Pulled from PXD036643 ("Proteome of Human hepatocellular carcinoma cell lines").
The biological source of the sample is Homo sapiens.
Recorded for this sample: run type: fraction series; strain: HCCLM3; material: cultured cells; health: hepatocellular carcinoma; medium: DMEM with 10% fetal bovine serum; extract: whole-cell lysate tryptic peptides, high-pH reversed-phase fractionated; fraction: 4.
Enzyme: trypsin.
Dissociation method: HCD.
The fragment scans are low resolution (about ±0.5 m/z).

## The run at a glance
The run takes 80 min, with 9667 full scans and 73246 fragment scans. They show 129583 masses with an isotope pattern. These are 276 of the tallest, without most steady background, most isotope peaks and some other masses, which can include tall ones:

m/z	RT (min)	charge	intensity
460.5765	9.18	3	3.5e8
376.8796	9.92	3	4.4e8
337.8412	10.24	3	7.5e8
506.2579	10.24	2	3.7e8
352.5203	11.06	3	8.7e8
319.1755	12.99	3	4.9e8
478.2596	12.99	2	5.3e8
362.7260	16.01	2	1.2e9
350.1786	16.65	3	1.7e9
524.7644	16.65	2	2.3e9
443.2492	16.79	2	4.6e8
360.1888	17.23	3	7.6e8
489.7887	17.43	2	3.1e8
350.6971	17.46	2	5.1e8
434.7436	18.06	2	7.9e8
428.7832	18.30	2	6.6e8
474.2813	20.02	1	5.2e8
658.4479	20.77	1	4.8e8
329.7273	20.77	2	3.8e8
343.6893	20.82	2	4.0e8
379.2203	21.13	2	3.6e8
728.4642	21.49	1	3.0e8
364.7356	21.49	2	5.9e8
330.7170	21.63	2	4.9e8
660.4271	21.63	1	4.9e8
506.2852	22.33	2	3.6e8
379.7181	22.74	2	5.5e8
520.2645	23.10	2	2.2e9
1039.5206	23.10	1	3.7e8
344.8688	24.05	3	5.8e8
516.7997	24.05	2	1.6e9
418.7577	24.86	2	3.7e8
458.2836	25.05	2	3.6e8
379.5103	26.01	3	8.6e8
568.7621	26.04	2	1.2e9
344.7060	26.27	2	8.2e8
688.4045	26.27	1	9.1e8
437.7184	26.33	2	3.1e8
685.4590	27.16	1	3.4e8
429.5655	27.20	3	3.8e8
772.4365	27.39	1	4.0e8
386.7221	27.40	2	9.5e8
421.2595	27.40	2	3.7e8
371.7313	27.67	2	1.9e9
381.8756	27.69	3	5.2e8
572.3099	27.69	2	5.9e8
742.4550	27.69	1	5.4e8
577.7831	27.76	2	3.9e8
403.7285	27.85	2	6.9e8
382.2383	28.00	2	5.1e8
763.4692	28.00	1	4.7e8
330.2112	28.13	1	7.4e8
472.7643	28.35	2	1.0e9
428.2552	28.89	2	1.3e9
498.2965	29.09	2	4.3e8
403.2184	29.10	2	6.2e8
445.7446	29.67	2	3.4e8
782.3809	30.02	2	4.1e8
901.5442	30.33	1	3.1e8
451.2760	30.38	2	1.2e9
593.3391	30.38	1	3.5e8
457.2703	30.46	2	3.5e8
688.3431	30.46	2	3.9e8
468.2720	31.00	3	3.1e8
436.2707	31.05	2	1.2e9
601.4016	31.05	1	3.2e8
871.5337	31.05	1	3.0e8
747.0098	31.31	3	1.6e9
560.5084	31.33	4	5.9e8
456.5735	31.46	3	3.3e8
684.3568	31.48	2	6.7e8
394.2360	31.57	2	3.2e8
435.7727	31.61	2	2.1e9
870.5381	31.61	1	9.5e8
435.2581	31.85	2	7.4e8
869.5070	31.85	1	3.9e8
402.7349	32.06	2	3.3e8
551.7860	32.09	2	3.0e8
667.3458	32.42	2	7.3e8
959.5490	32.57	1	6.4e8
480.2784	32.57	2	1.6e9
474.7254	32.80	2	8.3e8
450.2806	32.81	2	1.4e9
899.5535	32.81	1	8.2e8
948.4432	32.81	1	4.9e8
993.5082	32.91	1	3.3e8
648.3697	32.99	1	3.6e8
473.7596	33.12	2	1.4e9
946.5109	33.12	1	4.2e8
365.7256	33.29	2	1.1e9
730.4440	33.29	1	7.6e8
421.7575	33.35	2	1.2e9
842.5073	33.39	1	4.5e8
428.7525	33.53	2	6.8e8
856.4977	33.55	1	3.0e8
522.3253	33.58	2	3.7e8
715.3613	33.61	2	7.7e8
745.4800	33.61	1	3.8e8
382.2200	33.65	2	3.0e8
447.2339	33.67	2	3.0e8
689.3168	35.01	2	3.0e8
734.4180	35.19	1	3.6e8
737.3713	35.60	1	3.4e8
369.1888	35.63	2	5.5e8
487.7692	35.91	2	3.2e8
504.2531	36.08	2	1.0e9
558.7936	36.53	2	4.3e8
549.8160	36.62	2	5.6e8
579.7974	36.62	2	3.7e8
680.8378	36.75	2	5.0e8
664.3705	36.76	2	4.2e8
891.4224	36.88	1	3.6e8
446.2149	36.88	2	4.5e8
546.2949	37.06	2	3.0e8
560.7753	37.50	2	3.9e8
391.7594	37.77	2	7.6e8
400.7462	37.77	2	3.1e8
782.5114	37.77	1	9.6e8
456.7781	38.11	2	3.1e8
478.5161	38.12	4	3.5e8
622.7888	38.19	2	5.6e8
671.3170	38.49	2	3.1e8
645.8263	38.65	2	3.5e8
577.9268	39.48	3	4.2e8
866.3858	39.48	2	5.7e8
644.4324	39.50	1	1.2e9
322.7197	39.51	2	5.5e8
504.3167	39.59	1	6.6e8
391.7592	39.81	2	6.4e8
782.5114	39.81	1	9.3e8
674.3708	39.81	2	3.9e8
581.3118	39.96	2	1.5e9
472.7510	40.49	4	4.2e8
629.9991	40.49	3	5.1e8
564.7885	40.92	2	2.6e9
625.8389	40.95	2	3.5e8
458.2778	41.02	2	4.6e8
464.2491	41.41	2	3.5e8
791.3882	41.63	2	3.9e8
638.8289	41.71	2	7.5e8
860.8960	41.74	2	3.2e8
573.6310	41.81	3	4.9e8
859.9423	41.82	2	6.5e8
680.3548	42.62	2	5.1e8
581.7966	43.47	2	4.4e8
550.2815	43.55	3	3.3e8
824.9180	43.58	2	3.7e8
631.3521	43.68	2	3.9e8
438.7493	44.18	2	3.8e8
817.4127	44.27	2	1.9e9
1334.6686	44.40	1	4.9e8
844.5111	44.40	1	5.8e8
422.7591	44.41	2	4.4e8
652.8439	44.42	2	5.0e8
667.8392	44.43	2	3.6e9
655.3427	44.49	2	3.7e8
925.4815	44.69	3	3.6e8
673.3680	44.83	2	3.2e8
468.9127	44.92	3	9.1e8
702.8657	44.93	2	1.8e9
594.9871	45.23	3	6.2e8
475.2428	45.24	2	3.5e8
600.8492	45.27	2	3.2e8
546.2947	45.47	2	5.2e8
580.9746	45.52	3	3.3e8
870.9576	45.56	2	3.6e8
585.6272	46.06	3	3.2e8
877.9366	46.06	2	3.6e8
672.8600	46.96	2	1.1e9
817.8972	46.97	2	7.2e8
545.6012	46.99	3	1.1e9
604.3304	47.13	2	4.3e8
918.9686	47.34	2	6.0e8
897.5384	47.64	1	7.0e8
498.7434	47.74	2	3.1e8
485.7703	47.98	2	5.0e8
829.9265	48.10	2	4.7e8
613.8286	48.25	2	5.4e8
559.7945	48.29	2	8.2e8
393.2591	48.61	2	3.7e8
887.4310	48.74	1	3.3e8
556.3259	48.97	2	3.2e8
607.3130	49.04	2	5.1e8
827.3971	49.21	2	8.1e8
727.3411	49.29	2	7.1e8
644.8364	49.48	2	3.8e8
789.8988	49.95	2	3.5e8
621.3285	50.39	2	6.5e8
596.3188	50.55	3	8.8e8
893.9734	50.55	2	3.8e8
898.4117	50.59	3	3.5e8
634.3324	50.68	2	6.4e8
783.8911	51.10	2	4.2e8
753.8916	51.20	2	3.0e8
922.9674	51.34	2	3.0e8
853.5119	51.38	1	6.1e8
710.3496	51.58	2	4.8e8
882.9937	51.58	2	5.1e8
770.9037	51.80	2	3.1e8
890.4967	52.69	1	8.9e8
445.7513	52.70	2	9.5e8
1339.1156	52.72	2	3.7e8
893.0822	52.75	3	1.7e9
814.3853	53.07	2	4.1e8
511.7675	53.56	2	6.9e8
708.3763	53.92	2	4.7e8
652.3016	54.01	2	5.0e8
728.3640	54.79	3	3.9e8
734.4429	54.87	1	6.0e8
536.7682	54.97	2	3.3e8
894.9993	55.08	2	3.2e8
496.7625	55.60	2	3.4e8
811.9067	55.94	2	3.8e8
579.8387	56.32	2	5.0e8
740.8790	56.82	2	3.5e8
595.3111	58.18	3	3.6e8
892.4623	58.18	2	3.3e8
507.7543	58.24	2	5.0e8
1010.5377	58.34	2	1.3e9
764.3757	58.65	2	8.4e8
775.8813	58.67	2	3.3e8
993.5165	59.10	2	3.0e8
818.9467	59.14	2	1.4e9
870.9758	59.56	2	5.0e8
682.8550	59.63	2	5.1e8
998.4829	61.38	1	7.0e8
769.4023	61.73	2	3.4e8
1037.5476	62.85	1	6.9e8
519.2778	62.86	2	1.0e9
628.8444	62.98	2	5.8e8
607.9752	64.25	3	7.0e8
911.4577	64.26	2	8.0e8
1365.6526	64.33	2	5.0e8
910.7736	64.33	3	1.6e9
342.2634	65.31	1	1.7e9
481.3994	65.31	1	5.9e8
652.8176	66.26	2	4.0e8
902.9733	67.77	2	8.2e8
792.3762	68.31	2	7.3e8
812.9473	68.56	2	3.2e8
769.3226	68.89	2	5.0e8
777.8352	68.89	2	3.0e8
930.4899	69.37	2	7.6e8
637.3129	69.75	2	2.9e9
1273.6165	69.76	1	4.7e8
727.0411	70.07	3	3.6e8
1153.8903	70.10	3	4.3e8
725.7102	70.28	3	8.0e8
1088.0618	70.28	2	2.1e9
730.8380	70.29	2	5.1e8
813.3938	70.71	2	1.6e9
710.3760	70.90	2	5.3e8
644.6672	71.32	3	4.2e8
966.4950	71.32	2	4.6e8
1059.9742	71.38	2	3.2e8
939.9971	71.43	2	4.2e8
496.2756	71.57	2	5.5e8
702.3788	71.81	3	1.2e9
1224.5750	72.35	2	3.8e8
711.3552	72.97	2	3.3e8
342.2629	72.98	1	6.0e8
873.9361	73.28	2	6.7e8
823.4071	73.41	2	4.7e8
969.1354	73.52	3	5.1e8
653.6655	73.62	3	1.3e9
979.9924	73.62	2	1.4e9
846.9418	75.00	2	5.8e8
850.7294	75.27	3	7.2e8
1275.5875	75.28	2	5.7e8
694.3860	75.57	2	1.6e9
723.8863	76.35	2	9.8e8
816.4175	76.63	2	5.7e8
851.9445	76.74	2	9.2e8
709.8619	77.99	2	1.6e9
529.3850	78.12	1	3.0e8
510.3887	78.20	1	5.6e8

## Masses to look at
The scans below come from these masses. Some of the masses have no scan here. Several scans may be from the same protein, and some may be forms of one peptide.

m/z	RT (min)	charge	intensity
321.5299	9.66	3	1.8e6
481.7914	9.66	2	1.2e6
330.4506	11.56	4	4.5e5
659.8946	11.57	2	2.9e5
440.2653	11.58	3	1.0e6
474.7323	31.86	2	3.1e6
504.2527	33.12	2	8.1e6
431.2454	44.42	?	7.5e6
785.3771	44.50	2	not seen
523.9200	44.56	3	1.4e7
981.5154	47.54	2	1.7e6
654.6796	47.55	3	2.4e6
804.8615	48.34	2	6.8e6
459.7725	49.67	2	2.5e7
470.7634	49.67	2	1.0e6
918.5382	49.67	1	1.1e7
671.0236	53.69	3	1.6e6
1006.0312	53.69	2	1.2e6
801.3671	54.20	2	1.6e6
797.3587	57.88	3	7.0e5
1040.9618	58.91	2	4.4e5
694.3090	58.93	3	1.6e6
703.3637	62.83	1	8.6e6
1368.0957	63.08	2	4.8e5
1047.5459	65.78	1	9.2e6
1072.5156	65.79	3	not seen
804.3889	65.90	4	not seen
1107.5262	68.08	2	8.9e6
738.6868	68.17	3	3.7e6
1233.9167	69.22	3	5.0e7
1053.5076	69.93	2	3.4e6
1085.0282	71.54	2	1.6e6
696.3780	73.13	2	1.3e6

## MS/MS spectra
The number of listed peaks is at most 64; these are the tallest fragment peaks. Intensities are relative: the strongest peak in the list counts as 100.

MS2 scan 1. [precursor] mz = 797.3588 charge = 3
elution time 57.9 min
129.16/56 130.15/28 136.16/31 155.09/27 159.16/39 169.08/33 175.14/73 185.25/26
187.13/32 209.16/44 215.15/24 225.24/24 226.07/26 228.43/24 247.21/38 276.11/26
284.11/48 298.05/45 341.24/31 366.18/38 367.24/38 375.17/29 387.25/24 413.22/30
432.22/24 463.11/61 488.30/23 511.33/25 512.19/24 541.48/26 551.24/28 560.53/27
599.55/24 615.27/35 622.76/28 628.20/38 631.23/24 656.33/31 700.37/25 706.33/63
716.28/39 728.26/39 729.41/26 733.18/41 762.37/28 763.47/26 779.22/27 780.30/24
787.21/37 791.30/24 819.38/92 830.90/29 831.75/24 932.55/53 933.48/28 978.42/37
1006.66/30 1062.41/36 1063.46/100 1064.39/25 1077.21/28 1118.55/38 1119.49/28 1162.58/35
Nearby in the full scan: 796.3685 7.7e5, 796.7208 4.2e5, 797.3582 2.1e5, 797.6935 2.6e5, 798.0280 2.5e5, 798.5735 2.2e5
Peak labels:
175.14  y1
463.11  y3
706.33  y5
819.38  y6
932.55  y7
1118.55  y8
298.05  b2
413.22  b3
656.33  b6
787.21  b7
387.25  b10+++
159.16  imm. W
933.48  y7 M+1
1119.49  y8 M+1
Top candidate: HC[Carbamidomethyl]DVSGMKEDLWILQDQC[Carbamidomethyl]R (confidence 99%)
Protein: Condensin-2 complex subunit D3 (NCAPD3, P42695)

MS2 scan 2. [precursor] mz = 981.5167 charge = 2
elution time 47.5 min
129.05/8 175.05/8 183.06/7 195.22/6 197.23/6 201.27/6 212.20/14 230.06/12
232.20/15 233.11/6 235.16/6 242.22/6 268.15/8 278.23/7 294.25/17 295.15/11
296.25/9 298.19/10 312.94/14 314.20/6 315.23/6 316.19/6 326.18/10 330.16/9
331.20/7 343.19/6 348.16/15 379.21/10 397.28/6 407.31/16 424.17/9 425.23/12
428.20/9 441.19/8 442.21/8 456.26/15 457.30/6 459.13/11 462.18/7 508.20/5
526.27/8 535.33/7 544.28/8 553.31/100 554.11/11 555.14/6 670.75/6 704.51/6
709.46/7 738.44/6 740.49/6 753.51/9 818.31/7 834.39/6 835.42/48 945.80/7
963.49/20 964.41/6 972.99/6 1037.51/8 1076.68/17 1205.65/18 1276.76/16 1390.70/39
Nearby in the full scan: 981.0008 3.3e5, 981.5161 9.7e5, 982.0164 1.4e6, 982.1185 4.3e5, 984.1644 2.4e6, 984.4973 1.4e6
Peak labels:
175.05  y1
232.20  y2
462.18  y4
738.44  y6
835.42  y7
963.49  y8
1076.68  y9
1205.65  y10
1276.76  y11
1390.70  y12
230.06  b2
331.20  b3
459.13  b4
343.19  y3-H2O
818.31  y7-NH3
212.20  b2-H2O
314.20  b3-NH3
441.19  b4-H2O
740.49  b7-NH3
544.28  a5
964.41  y8 M+1
Top candidate: QTTQINAELKPYITEGR (confidence 99%)
Protein: Oxidoreductase NAD-binding domain-containing protein 1 (OXNAD1, Q96HP4)

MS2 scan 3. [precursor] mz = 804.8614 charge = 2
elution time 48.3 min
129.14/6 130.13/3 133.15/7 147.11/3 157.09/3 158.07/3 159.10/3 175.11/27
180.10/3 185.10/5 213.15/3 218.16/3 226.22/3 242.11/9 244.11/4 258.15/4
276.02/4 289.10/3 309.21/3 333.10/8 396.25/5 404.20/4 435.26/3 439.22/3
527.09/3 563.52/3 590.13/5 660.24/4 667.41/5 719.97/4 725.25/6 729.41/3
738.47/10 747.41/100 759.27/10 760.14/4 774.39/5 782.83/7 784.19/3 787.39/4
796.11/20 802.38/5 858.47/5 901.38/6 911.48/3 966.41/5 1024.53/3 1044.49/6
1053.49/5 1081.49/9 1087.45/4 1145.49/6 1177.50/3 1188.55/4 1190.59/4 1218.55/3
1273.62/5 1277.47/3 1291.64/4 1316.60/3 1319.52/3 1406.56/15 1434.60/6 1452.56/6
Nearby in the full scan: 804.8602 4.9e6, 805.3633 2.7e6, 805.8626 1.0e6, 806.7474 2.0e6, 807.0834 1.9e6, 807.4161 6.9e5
Peak labels: no assignments
Top candidate: no reliable match

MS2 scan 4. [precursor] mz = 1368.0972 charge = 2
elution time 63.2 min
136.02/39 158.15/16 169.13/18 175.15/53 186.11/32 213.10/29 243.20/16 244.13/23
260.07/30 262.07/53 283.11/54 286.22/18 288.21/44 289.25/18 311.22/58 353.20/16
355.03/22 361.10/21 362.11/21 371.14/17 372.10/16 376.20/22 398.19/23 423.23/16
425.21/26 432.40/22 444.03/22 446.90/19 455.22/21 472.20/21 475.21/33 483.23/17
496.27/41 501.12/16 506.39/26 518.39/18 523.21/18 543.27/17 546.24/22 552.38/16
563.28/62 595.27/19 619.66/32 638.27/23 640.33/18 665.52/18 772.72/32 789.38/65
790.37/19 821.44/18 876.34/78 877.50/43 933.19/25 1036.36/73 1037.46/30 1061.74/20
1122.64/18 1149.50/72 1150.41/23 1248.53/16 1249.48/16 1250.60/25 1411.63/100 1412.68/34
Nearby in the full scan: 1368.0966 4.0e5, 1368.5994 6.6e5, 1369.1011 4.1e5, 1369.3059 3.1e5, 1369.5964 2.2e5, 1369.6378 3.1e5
Peak labels:
175.15  y1
563.28  y4
789.38  y6
876.34  y7
1036.36  y8
1149.50  y9
1248.53  y10
1411.63  y11
311.22  b2
425.21  b3
496.27  b4
158.15  y1-NH3
286.22  y2-H2O
546.24  y4-NH3
283.11  a2
790.37  y6 M+1
877.50  y7 M+1
1037.46  y8 M+1
1150.41  y9 M+1
1412.68  y11 M+1
Top candidate: YFNAGQTC[Carbamidomethyl]VAPDYVLC[Carbamidomethyl]SPEMQER (confidence 99%)
Protein: Aldehyde dehydrogenase family 3 member B1 (ALDH3B1, P43353) (or a close relative)

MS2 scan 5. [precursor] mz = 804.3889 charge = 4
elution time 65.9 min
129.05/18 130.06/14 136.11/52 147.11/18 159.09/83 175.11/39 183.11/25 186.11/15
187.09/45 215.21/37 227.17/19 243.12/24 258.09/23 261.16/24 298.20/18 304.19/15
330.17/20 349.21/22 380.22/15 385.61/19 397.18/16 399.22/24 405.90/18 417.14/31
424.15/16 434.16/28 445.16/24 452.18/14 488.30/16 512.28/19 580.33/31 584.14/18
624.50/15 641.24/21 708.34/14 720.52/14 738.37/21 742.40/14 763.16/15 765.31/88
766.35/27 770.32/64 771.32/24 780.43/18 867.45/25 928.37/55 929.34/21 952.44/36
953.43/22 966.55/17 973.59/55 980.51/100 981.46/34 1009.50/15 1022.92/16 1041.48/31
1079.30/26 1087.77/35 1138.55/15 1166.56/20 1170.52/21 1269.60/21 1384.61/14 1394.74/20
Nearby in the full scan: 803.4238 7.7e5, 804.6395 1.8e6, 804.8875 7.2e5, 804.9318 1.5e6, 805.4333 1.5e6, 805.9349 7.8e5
Peak labels:
175.11  y1
304.19  y2
580.33  y4
708.34  y5
765.31  y6
928.37  y7
1041.48  y8
1170.52  y9
1269.60  y10
1384.61  y11
445.16  b3
641.24  b5
770.32  b6
385.61  b6++
867.45  b7
434.16  b7++
980.51  b8
1166.56  b9
1394.74  b11
973.59  b17++
1022.92  b18++
1087.77  b19++
763.16  b20+++
399.22  y3-H2O
966.55  y17-H2O++
261.16  a2
952.44  a8
1138.55  a9
417.14  y3 or a3
136.11  imm. Y
159.09  imm. W
766.35  y6 M+1
771.32  b6 M+1
929.34  y7 M+1
981.46  b8 M+1
Top candidate: C[Carbamidomethyl]QRPVEPLWVEGAGHNDVELYGQYLER (confidence 99%)
Protein: Alpha/beta hydrolase domain-containing protein 17B (ABHD17B, Q5VST6)

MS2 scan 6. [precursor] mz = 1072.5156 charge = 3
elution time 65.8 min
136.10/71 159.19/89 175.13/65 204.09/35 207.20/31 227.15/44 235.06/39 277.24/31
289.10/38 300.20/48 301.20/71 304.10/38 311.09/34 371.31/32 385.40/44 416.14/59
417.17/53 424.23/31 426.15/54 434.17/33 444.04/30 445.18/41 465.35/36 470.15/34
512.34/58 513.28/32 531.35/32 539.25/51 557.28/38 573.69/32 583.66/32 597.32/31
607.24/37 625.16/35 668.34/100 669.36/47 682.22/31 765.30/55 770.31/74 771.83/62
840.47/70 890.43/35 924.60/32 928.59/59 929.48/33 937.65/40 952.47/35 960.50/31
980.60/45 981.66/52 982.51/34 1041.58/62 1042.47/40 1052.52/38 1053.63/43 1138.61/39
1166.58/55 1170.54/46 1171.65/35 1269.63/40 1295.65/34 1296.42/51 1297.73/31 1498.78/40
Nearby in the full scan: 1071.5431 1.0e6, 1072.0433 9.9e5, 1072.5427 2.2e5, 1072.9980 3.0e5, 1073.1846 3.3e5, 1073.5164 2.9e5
Peak labels:
175.13  y1
304.10  y2
765.30  y6
928.59  y7
1041.58  y8
1170.54  y9
1269.63  y10
1498.78  y12
289.10  b2
445.18  b3
770.31  b6
434.17  b7++
980.60  b8
1166.58  b9
136.10  imm. Y
159.19  imm. W
929.48  y7 M+1
1042.47  y8 M+1
1171.65  y9 M+1
Top candidate: C[Carbamidomethyl]QRPVEPLWVEGAGHNDVELYGQYLER isolated at M+1 (confidence 98%)
Protein: Alpha/beta hydrolase domain-containing protein 17B (ABHD17B, Q5VST6)

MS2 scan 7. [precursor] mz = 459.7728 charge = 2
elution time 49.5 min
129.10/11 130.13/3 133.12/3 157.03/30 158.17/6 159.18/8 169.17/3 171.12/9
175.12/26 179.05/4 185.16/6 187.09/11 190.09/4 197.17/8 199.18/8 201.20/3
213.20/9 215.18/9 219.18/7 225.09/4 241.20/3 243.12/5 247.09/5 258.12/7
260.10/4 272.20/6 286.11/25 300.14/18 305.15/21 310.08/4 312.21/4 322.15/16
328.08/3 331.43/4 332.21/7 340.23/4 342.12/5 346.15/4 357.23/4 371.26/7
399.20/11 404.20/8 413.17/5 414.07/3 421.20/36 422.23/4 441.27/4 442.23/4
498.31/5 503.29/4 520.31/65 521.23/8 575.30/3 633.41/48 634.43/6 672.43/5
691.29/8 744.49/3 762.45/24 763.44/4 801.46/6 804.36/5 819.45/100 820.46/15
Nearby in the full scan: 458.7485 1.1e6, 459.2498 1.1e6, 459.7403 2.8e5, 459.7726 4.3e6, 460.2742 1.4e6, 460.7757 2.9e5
Peak labels:
175.12  y1
322.15  y2
421.20  y3
520.31  y4
633.41  y5
762.45  y6
819.45  y7
157.03  b2
286.11  b3
399.20  b4
498.31  b5
305.15  y2-NH3
404.20  y3-NH3
503.29  y4-NH3
801.46  y7-H2O
129.10  a2
258.12  a3
422.23  y3 M+1
521.23  y4 M+1
634.43  y5 M+1
763.44  y6 M+1
820.46  y7 M+1
Top candidate: VGEIVVFR (confidence 99%)
Protein: Signal peptidase complex catalytic subunit SEC11A (SEC11A, P67812)

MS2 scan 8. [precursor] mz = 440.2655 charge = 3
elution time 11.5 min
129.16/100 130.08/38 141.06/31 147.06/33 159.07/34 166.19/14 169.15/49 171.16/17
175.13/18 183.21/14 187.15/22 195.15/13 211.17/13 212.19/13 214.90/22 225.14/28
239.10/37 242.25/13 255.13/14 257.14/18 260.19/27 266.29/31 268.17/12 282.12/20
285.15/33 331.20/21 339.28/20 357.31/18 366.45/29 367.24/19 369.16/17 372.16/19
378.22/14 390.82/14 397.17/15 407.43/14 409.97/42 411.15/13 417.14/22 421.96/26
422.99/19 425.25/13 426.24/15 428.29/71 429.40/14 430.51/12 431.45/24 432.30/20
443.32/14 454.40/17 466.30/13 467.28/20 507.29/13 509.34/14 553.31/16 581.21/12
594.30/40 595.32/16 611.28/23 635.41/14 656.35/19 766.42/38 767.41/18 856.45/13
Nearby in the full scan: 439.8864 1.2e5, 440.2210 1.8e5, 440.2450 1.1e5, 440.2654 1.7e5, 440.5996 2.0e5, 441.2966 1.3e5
Peak labels:
147.06  y1
260.19  y2
331.20  y3
428.29  y4
766.42  y7
187.15  b2
425.25  b4
553.31  b5
129.16  y1-H2O
159.07  a2
397.17  a4
429.40  y4 M+1
767.41  y7 M+1
Top candidate: GETHKPLKPALK (confidence 99%)
Protein: Chloride channel protein 2 (CLCN2, P51788)

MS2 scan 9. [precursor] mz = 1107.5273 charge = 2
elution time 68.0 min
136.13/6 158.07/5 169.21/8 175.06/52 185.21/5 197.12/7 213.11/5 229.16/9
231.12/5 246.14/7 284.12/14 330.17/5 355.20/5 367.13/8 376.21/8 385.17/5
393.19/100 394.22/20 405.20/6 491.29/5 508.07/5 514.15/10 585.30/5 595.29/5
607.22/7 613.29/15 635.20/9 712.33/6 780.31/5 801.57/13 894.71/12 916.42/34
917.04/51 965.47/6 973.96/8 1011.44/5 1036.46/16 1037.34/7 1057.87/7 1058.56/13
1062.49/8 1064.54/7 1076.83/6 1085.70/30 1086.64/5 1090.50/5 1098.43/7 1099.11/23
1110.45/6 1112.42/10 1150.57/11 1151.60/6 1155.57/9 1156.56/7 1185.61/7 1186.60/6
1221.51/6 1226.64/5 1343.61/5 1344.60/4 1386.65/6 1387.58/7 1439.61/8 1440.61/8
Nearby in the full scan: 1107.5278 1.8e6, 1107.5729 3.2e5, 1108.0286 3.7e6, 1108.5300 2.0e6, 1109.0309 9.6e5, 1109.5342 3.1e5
Peak labels: no assignments
Top candidate: unassigned

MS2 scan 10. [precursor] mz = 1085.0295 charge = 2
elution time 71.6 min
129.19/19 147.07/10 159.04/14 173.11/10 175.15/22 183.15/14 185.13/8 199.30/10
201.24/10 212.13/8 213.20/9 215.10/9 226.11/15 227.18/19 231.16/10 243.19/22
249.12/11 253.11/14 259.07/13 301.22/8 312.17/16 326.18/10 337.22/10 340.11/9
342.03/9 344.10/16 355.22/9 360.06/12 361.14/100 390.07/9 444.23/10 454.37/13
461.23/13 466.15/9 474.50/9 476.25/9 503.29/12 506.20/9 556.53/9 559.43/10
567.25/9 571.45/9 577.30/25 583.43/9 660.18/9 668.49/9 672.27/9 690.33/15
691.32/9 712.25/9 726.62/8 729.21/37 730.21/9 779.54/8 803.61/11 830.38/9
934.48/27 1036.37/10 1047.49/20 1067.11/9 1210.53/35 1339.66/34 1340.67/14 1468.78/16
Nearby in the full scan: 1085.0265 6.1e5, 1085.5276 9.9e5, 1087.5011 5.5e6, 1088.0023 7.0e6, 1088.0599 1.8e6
Peak labels:
175.15  y1
361.14  y2
476.25  y3
577.30  y4
690.33  y5
934.48  y7
1047.49  y8
1210.53  y9
1339.66  y10
1468.78  y11
201.24  b2
830.38  b7
183.15  b2-H2O
312.17  b3-H2O
173.11  a2
159.04  imm. W
691.32  y5 M+1
1340.67  y10 M+1
Top candidate: VTEENKEEYIMLLTDWR (confidence 99%)
Protein: NEDD4-like E3 ubiquitin-protein ligase WWP2 (WWP2, O00308)

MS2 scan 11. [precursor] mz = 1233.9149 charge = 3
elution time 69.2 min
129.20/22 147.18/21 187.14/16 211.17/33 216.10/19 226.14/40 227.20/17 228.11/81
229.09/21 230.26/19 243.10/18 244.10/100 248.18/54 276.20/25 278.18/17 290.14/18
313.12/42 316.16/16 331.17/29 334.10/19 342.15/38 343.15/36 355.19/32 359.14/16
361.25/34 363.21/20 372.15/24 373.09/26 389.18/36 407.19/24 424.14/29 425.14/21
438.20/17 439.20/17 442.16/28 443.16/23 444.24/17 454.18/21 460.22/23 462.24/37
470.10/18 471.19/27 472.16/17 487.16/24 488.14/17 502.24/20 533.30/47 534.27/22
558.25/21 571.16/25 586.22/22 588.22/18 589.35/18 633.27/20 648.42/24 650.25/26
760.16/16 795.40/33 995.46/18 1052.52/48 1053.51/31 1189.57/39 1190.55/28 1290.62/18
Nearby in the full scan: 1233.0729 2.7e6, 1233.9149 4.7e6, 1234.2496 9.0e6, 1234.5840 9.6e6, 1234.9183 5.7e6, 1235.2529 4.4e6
Peak labels: no assignments
Top candidate: not identified

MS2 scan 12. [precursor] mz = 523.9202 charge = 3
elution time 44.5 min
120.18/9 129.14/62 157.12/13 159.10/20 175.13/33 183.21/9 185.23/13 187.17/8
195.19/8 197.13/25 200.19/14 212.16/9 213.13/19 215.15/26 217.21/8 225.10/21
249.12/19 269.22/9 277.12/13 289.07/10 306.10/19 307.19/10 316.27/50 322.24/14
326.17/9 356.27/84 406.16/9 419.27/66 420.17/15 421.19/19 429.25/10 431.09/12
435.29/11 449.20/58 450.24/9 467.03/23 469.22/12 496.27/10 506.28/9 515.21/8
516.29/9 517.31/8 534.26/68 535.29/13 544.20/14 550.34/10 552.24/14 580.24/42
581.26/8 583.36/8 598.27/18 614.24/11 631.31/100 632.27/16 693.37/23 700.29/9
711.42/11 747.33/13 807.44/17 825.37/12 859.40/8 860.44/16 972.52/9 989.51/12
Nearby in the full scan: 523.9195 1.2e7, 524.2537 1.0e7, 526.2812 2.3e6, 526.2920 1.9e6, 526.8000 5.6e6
Peak labels:
175.13  y1
306.10  y2
419.27  y3
534.26  y4
631.31  y5
316.27  y5++
859.40  y7
972.52  y8
552.24  y9++
598.27  b5
711.42  b6
356.27  b6++
825.37  b7
157.12  y1-H2O
516.29  y4-H2O
614.24  y5-NH3
225.10  b2-H2O
449.20  b4-H2O
580.24  b5-H2O
693.37  b6-H2O
215.15  a2
420.17  y3 M+1
450.24  b4-H2O M+1
535.29  y4 M+1
581.26  b5-H2O M+1
632.27  y5 M+1
Top candidate: EISHMLNNPDIMR (confidence 99%)
Protein: Ubiquilin-1 (UBQLN1, Q9UMX0)

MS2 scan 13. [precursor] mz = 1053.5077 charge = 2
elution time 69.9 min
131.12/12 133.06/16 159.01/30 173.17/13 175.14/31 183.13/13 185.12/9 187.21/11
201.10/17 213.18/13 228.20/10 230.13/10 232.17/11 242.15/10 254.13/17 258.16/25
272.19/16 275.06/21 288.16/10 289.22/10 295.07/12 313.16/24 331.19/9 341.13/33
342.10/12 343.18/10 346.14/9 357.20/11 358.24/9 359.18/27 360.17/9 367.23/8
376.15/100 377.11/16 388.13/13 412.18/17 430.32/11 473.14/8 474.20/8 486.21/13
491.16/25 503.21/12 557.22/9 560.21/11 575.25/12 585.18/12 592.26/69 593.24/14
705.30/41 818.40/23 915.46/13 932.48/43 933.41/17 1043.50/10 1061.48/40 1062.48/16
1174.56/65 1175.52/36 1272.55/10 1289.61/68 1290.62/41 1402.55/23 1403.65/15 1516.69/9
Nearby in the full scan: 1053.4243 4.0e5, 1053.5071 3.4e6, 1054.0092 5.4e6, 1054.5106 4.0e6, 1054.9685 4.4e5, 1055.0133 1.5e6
Peak labels:
175.14  y1
289.22  y2
376.15  y3
491.16  y4
592.26  y5
705.30  y6
818.40  y7
932.48  y8
1061.48  y9
1174.56  y10
1289.61  y11
1402.55  y12
1516.69  y13
159.01  b2
258.16  b3
359.18  b4
430.32  b5
272.19  y2-NH3
473.14  y4-H2O
575.25  y5-NH3
915.46  y8-NH3
1043.50  y9-H2O
1272.55  y11-NH3
341.13  b4-H2O
412.18  b5-H2O
131.12  a2
230.13  a3
331.19  a4
360.17  b4 M+1
377.11  y3 M+1
593.24  y5 M+1
933.41  y8 M+1
1062.48  y9 M+1
1175.52  y10 M+1
1290.62  y11 M+1
1403.65  y12 M+1
Top candidate: SAVTAC[Carbamidomethyl]NLDLENLITDSNR (confidence 99%)
Protein: Coatomer subunit gamma-2 (COPG2, Q9UBF2)

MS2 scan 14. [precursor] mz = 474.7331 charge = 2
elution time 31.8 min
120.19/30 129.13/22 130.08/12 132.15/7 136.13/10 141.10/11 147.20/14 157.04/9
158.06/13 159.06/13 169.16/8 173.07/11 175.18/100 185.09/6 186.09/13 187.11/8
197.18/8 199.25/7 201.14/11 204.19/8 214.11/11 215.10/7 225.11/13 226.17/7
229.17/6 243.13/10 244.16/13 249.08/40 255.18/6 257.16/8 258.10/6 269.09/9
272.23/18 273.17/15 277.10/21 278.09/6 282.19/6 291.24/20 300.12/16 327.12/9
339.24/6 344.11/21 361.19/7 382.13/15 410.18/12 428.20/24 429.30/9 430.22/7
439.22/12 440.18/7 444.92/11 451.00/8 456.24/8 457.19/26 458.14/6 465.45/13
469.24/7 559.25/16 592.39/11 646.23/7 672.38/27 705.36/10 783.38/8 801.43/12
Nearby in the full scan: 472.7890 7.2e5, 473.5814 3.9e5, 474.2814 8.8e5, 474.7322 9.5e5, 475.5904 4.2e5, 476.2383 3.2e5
Peak labels: no assignments
Top candidate: no reliable match

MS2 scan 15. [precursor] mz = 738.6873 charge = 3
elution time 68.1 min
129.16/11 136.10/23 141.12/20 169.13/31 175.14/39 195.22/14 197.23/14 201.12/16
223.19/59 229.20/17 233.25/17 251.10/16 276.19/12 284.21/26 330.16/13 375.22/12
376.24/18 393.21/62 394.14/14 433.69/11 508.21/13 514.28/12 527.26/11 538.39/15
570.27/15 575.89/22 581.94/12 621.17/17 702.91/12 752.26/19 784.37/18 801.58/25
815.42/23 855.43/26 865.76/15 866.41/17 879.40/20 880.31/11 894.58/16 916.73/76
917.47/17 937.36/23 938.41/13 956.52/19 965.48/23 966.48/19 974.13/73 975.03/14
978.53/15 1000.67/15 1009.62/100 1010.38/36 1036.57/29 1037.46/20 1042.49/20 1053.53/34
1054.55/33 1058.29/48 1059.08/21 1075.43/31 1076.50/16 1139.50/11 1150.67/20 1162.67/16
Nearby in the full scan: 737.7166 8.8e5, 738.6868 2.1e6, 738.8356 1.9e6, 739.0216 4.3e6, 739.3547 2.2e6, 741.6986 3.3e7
Peak labels: no assignments
Top candidate: unknown

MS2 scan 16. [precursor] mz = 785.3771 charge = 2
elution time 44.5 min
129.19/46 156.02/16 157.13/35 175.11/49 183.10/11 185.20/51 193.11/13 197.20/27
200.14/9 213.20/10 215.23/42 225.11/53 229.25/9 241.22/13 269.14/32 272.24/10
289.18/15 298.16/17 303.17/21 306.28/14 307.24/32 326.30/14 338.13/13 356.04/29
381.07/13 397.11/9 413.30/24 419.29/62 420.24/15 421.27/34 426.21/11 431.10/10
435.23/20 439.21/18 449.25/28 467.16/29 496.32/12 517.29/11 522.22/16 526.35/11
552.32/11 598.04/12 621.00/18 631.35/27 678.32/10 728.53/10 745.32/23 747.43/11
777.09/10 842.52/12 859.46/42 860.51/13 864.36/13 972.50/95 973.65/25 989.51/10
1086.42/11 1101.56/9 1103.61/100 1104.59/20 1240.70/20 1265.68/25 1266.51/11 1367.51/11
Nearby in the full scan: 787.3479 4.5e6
The same neutral mass as scan 12, at another charge and at about the same time. Recurring here: that scan's y1, y2, y3, y5, y7, y8 and y9++.
Peak labels:
175.11  y1
306.28  y2
419.29  y3
631.35  y5
745.32  y6
859.46  y7
972.50  y8
1103.61  y9
552.32  y9++
1240.70  y10
621.00  y10++
467.16  b4
413.30  b7++
157.13  y1-H2O
289.18  y2-NH3
517.29  y4-NH3
421.27  y7-H2O++
225.11  b2-H2O
449.25  b4-H2O
215.23  a2
439.21  a4
420.24  y3 M+1
860.51  y7 M+1
973.65  y8 M+1
1104.59  y9 M+1
Top candidate: EISHMLNNPDIMR (confidence 99%)
Protein: Ubiquilin-1 (UBQLN1, Q9UMX0)

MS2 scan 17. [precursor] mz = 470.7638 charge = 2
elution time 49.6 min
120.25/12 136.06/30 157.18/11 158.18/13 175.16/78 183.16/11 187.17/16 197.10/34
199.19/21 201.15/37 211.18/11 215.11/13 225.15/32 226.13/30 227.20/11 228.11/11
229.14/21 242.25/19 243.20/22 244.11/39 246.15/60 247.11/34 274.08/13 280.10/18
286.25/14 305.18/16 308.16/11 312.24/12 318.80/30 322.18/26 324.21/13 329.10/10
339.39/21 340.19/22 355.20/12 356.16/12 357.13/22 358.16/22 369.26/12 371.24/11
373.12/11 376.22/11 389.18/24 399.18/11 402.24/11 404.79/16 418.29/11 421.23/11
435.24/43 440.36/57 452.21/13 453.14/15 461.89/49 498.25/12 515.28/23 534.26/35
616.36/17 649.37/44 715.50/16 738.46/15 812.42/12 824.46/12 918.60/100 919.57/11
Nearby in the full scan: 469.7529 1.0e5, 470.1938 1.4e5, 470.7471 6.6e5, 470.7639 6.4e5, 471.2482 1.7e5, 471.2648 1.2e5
Peak labels: no assignments
Top candidate: unknown

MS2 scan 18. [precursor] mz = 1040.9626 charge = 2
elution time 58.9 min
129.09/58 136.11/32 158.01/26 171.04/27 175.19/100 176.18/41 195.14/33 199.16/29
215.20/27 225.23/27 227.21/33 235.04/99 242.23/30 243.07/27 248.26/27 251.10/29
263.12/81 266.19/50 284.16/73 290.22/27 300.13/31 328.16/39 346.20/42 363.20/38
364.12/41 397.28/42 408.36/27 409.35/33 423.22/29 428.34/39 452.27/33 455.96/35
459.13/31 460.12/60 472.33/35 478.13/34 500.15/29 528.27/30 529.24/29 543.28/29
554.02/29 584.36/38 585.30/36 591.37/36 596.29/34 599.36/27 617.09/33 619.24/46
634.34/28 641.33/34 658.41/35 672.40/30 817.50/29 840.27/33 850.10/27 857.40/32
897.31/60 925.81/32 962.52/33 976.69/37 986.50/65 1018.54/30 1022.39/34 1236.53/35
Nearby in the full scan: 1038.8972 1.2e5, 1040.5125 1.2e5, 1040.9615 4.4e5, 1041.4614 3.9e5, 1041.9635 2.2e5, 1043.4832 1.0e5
Peak labels:
284.16  y2
397.28  y3
857.40  y8
986.50  y9
1236.53  y11
263.12  b2
364.12  b3
478.13  b4
641.33  b5
129.09  y1-H2O
266.19  y2-H2O
235.04  a2
817.50  a7
136.11  imm. Y
Top candidate: DFTNYFGHLEGC[Carbamidomethyl]GADLHK (confidence 99%)
Protein: Zinc finger ZZ-type and EF-hand domain-containing protein 1 (ZZEF1, O43149)

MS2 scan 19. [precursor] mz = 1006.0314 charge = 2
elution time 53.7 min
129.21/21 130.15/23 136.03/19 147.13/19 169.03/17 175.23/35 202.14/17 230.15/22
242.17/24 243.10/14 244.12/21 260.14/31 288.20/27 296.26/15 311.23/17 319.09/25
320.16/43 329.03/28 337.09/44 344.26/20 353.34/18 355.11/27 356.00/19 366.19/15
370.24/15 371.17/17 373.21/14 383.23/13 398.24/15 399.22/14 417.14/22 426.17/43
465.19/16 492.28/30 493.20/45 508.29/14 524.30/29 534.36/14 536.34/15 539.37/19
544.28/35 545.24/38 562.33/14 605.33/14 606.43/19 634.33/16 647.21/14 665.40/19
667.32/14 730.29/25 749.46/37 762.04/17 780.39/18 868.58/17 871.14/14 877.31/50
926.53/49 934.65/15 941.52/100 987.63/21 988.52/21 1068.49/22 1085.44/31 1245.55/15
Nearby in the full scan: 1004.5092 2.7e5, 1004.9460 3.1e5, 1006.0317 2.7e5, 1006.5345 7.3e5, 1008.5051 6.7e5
Peak labels:
147.13  y1
260.14  y2
730.29  y6
926.53  y8
337.09  b3
562.33  b6
1085.44  b11
242.17  y2-H2O
370.24  y3-H2O
371.17  y3-NH3
319.09  b3-H2O
320.16  b3-NH3
417.14  b4-NH3
544.28  b6-H2O
545.24  b6-NH3
1068.49  b11-NH3
Top candidate: QAHPAGPPTLDPVNDLQLK (confidence 90%)
Protein: Superkiller complex protein 2 (SKIC2, Q15477)

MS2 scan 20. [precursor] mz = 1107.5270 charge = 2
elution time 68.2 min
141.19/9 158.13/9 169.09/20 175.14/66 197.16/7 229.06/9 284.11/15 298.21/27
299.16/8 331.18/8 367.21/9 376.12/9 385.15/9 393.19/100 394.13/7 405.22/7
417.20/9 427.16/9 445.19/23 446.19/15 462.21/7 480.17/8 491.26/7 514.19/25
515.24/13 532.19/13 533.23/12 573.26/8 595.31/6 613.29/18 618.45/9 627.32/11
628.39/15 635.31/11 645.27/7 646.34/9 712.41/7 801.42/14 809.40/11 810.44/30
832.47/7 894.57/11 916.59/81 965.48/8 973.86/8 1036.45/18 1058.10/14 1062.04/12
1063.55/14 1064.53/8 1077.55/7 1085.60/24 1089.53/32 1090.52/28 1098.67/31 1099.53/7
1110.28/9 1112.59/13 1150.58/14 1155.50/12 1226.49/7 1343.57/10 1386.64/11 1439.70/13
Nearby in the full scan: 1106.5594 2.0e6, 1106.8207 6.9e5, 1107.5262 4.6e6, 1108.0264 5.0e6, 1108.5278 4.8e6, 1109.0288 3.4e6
Peak labels: no assignments
Top candidate: unassigned

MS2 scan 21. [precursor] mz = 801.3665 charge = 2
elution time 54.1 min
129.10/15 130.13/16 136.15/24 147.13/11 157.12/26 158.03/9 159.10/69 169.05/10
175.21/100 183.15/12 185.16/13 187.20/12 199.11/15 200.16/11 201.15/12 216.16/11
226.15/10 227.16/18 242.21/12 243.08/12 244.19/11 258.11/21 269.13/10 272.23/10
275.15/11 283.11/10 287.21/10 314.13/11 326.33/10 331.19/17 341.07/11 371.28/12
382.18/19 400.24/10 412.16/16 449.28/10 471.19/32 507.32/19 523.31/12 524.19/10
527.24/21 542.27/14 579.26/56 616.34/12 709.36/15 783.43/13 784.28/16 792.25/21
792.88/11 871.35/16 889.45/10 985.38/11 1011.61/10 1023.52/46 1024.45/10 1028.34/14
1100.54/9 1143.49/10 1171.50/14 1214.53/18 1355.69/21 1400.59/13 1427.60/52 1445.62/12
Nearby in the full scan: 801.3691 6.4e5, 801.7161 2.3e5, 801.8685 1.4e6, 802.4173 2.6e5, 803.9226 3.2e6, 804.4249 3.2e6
Peak labels:
175.21  y1
1023.52  y9
616.34  y11++
709.36  y12++
185.16  b2
371.28  b3
579.26  b5
1427.60  b13
272.23  y2-H2O
507.32  y4-NH3
1143.49  y10-NH3
1214.53  y11-NH3
1400.59  y12-NH3
157.12  a2 or y1-H2O
792.25  precursor-H2O++
136.15  imm. Y
159.10  imm. W
1024.45  y9 M+1
Top candidate: ALWADSGIQNAYDR with a sodium ion in place of a proton (+21.982 Da); the site is not settled (confidence 40%); alternatively something else (confidence 60%)
Protein: Guanine nucleotide-binding protein subunit alpha-13 (GNA13, Q14344), if the peptide is right

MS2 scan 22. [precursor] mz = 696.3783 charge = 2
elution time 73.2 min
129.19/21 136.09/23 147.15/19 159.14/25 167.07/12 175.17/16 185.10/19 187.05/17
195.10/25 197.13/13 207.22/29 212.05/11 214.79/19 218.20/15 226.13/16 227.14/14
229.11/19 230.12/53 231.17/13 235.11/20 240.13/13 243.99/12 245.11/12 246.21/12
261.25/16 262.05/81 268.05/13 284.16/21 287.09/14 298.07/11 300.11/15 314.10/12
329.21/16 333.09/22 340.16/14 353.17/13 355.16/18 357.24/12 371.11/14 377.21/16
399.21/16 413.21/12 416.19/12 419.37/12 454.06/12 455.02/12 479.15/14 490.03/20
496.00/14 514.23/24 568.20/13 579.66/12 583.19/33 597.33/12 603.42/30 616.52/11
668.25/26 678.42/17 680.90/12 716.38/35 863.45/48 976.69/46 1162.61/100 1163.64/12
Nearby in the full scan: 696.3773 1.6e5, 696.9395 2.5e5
Peak labels:
175.17  y1
262.05  y2
377.21  y3
490.03  y4
603.42  y5
716.38  y6
863.45  y7
976.69  y8
1162.61  y10
230.12  b2
287.09  b3
416.19  b4
245.11  y2-NH3
212.05  b2-H2O
399.21  b4-NH3
1163.64  y10 M+1
Top candidate: TQGELFLLLDSR (confidence 99%)
Protein: Superkiller complex protein 2 (SKIC2, Q15477)

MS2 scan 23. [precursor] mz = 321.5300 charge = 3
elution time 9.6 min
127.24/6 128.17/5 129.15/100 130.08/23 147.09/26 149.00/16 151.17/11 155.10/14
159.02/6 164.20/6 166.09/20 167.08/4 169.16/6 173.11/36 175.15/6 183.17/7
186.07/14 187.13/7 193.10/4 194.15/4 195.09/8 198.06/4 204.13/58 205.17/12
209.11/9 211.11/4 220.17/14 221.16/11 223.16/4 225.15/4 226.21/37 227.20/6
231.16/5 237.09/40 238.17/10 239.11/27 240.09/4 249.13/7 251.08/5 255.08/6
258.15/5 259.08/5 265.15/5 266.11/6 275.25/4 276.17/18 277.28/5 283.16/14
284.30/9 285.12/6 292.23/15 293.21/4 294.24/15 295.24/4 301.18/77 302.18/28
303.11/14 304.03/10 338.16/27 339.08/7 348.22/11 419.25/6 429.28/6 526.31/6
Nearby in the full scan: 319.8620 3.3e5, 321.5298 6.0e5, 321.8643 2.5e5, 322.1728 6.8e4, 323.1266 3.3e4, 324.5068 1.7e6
Peak labels:
147.09  y1
204.13  y2
301.18  y3
151.17  y3++
429.28  y4
526.31  y5
237.09  b2
338.16  b3
129.15  y1-H2O
186.07  y2-H2O
283.16  y3-H2O
209.11  a2
Top candidate: VHTVPKPGK (confidence 99%)
Protein: Arginyl-tRNA--protein transferase 1 (ATE1, O95260)

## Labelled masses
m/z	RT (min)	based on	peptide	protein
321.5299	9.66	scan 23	VHTVPKPGK	ATE1
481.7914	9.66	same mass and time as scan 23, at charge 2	VHTVPKPGK	ATE1
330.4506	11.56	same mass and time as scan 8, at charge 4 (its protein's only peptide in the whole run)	GETHKPLKPALK	CLCN2 (rests on one peptide)
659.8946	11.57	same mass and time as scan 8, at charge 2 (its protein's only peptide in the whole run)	GETHKPLKPALK	CLCN2 (rests on one peptide)
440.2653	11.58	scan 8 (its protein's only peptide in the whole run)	GETHKPLKPALK	CLCN2 (rests on one peptide)
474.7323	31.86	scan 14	unknown	-
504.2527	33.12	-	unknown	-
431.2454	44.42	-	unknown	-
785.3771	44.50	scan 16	EISHMLNNPDIMR	UBQLN1
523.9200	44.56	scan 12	EISHMLNNPDIMR	UBQLN1
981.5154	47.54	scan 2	QTTQINAELKPYITEGR	OXNAD1
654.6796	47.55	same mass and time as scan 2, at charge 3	QTTQINAELKPYITEGR	OXNAD1
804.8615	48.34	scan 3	unknown	-
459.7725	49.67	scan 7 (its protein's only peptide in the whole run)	VGEIVVFR	SEC11A (rests on one peptide)
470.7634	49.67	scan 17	unknown	-
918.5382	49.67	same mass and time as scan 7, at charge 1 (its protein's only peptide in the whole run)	VGEIVVFR	SEC11A (rests on one peptide)
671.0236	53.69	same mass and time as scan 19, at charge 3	QAHPAGPPTLDPVNDLQLK	SKIC2
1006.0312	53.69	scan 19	QAHPAGPPTLDPVNDLQLK	SKIC2
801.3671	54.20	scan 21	ALWADSGIQNAYDR plus a sodium ion in place of a proton (+21.982 Da), site not determined (only a guess)	GNA13, if the peptide is right
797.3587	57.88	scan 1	HC[Carbamidomethyl]DVSGMKEDLWILQDQC[Carbamidomethyl]R	NCAPD3
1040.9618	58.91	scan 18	DFTNYFGHLEGC[Carbamidomethyl]GADLHK	ZZEF1
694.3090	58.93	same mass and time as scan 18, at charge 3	DFTNYFGHLEGC[Carbamidomethyl]GADLHK	ZZEF1
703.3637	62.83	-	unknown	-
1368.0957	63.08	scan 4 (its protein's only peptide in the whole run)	YFNAGQTC[Carbamidomethyl]VAPDYVLC[Carbamidomethyl]SPEMQER	ALDH3B1 (or a close relative) (rests on one peptide)
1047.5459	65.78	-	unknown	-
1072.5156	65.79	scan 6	C[Carbamidomethyl]QRPVEPLWVEGAGHNDVELYGQYLER isolated at M+1	ABHD17B
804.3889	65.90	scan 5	C[Carbamidomethyl]QRPVEPLWVEGAGHNDVELYGQYLER	ABHD17B
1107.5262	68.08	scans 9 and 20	unknown	-
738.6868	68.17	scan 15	unknown	-
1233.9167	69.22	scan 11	unknown	-
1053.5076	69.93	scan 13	SAVTAC[Carbamidomethyl]NLDLENLITDSNR	COPG2
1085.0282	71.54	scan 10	VTEENKEEYIMLLTDWR	WWP2
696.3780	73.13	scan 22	TQGELFLLLDSR	SKIC2

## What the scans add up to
- Scans 19 and 22: 2 peptides of Superkiller complex protein 2 (SKIC2, Q15477). These scans cover residues 499-510 and 973-991 of its 1246 residues.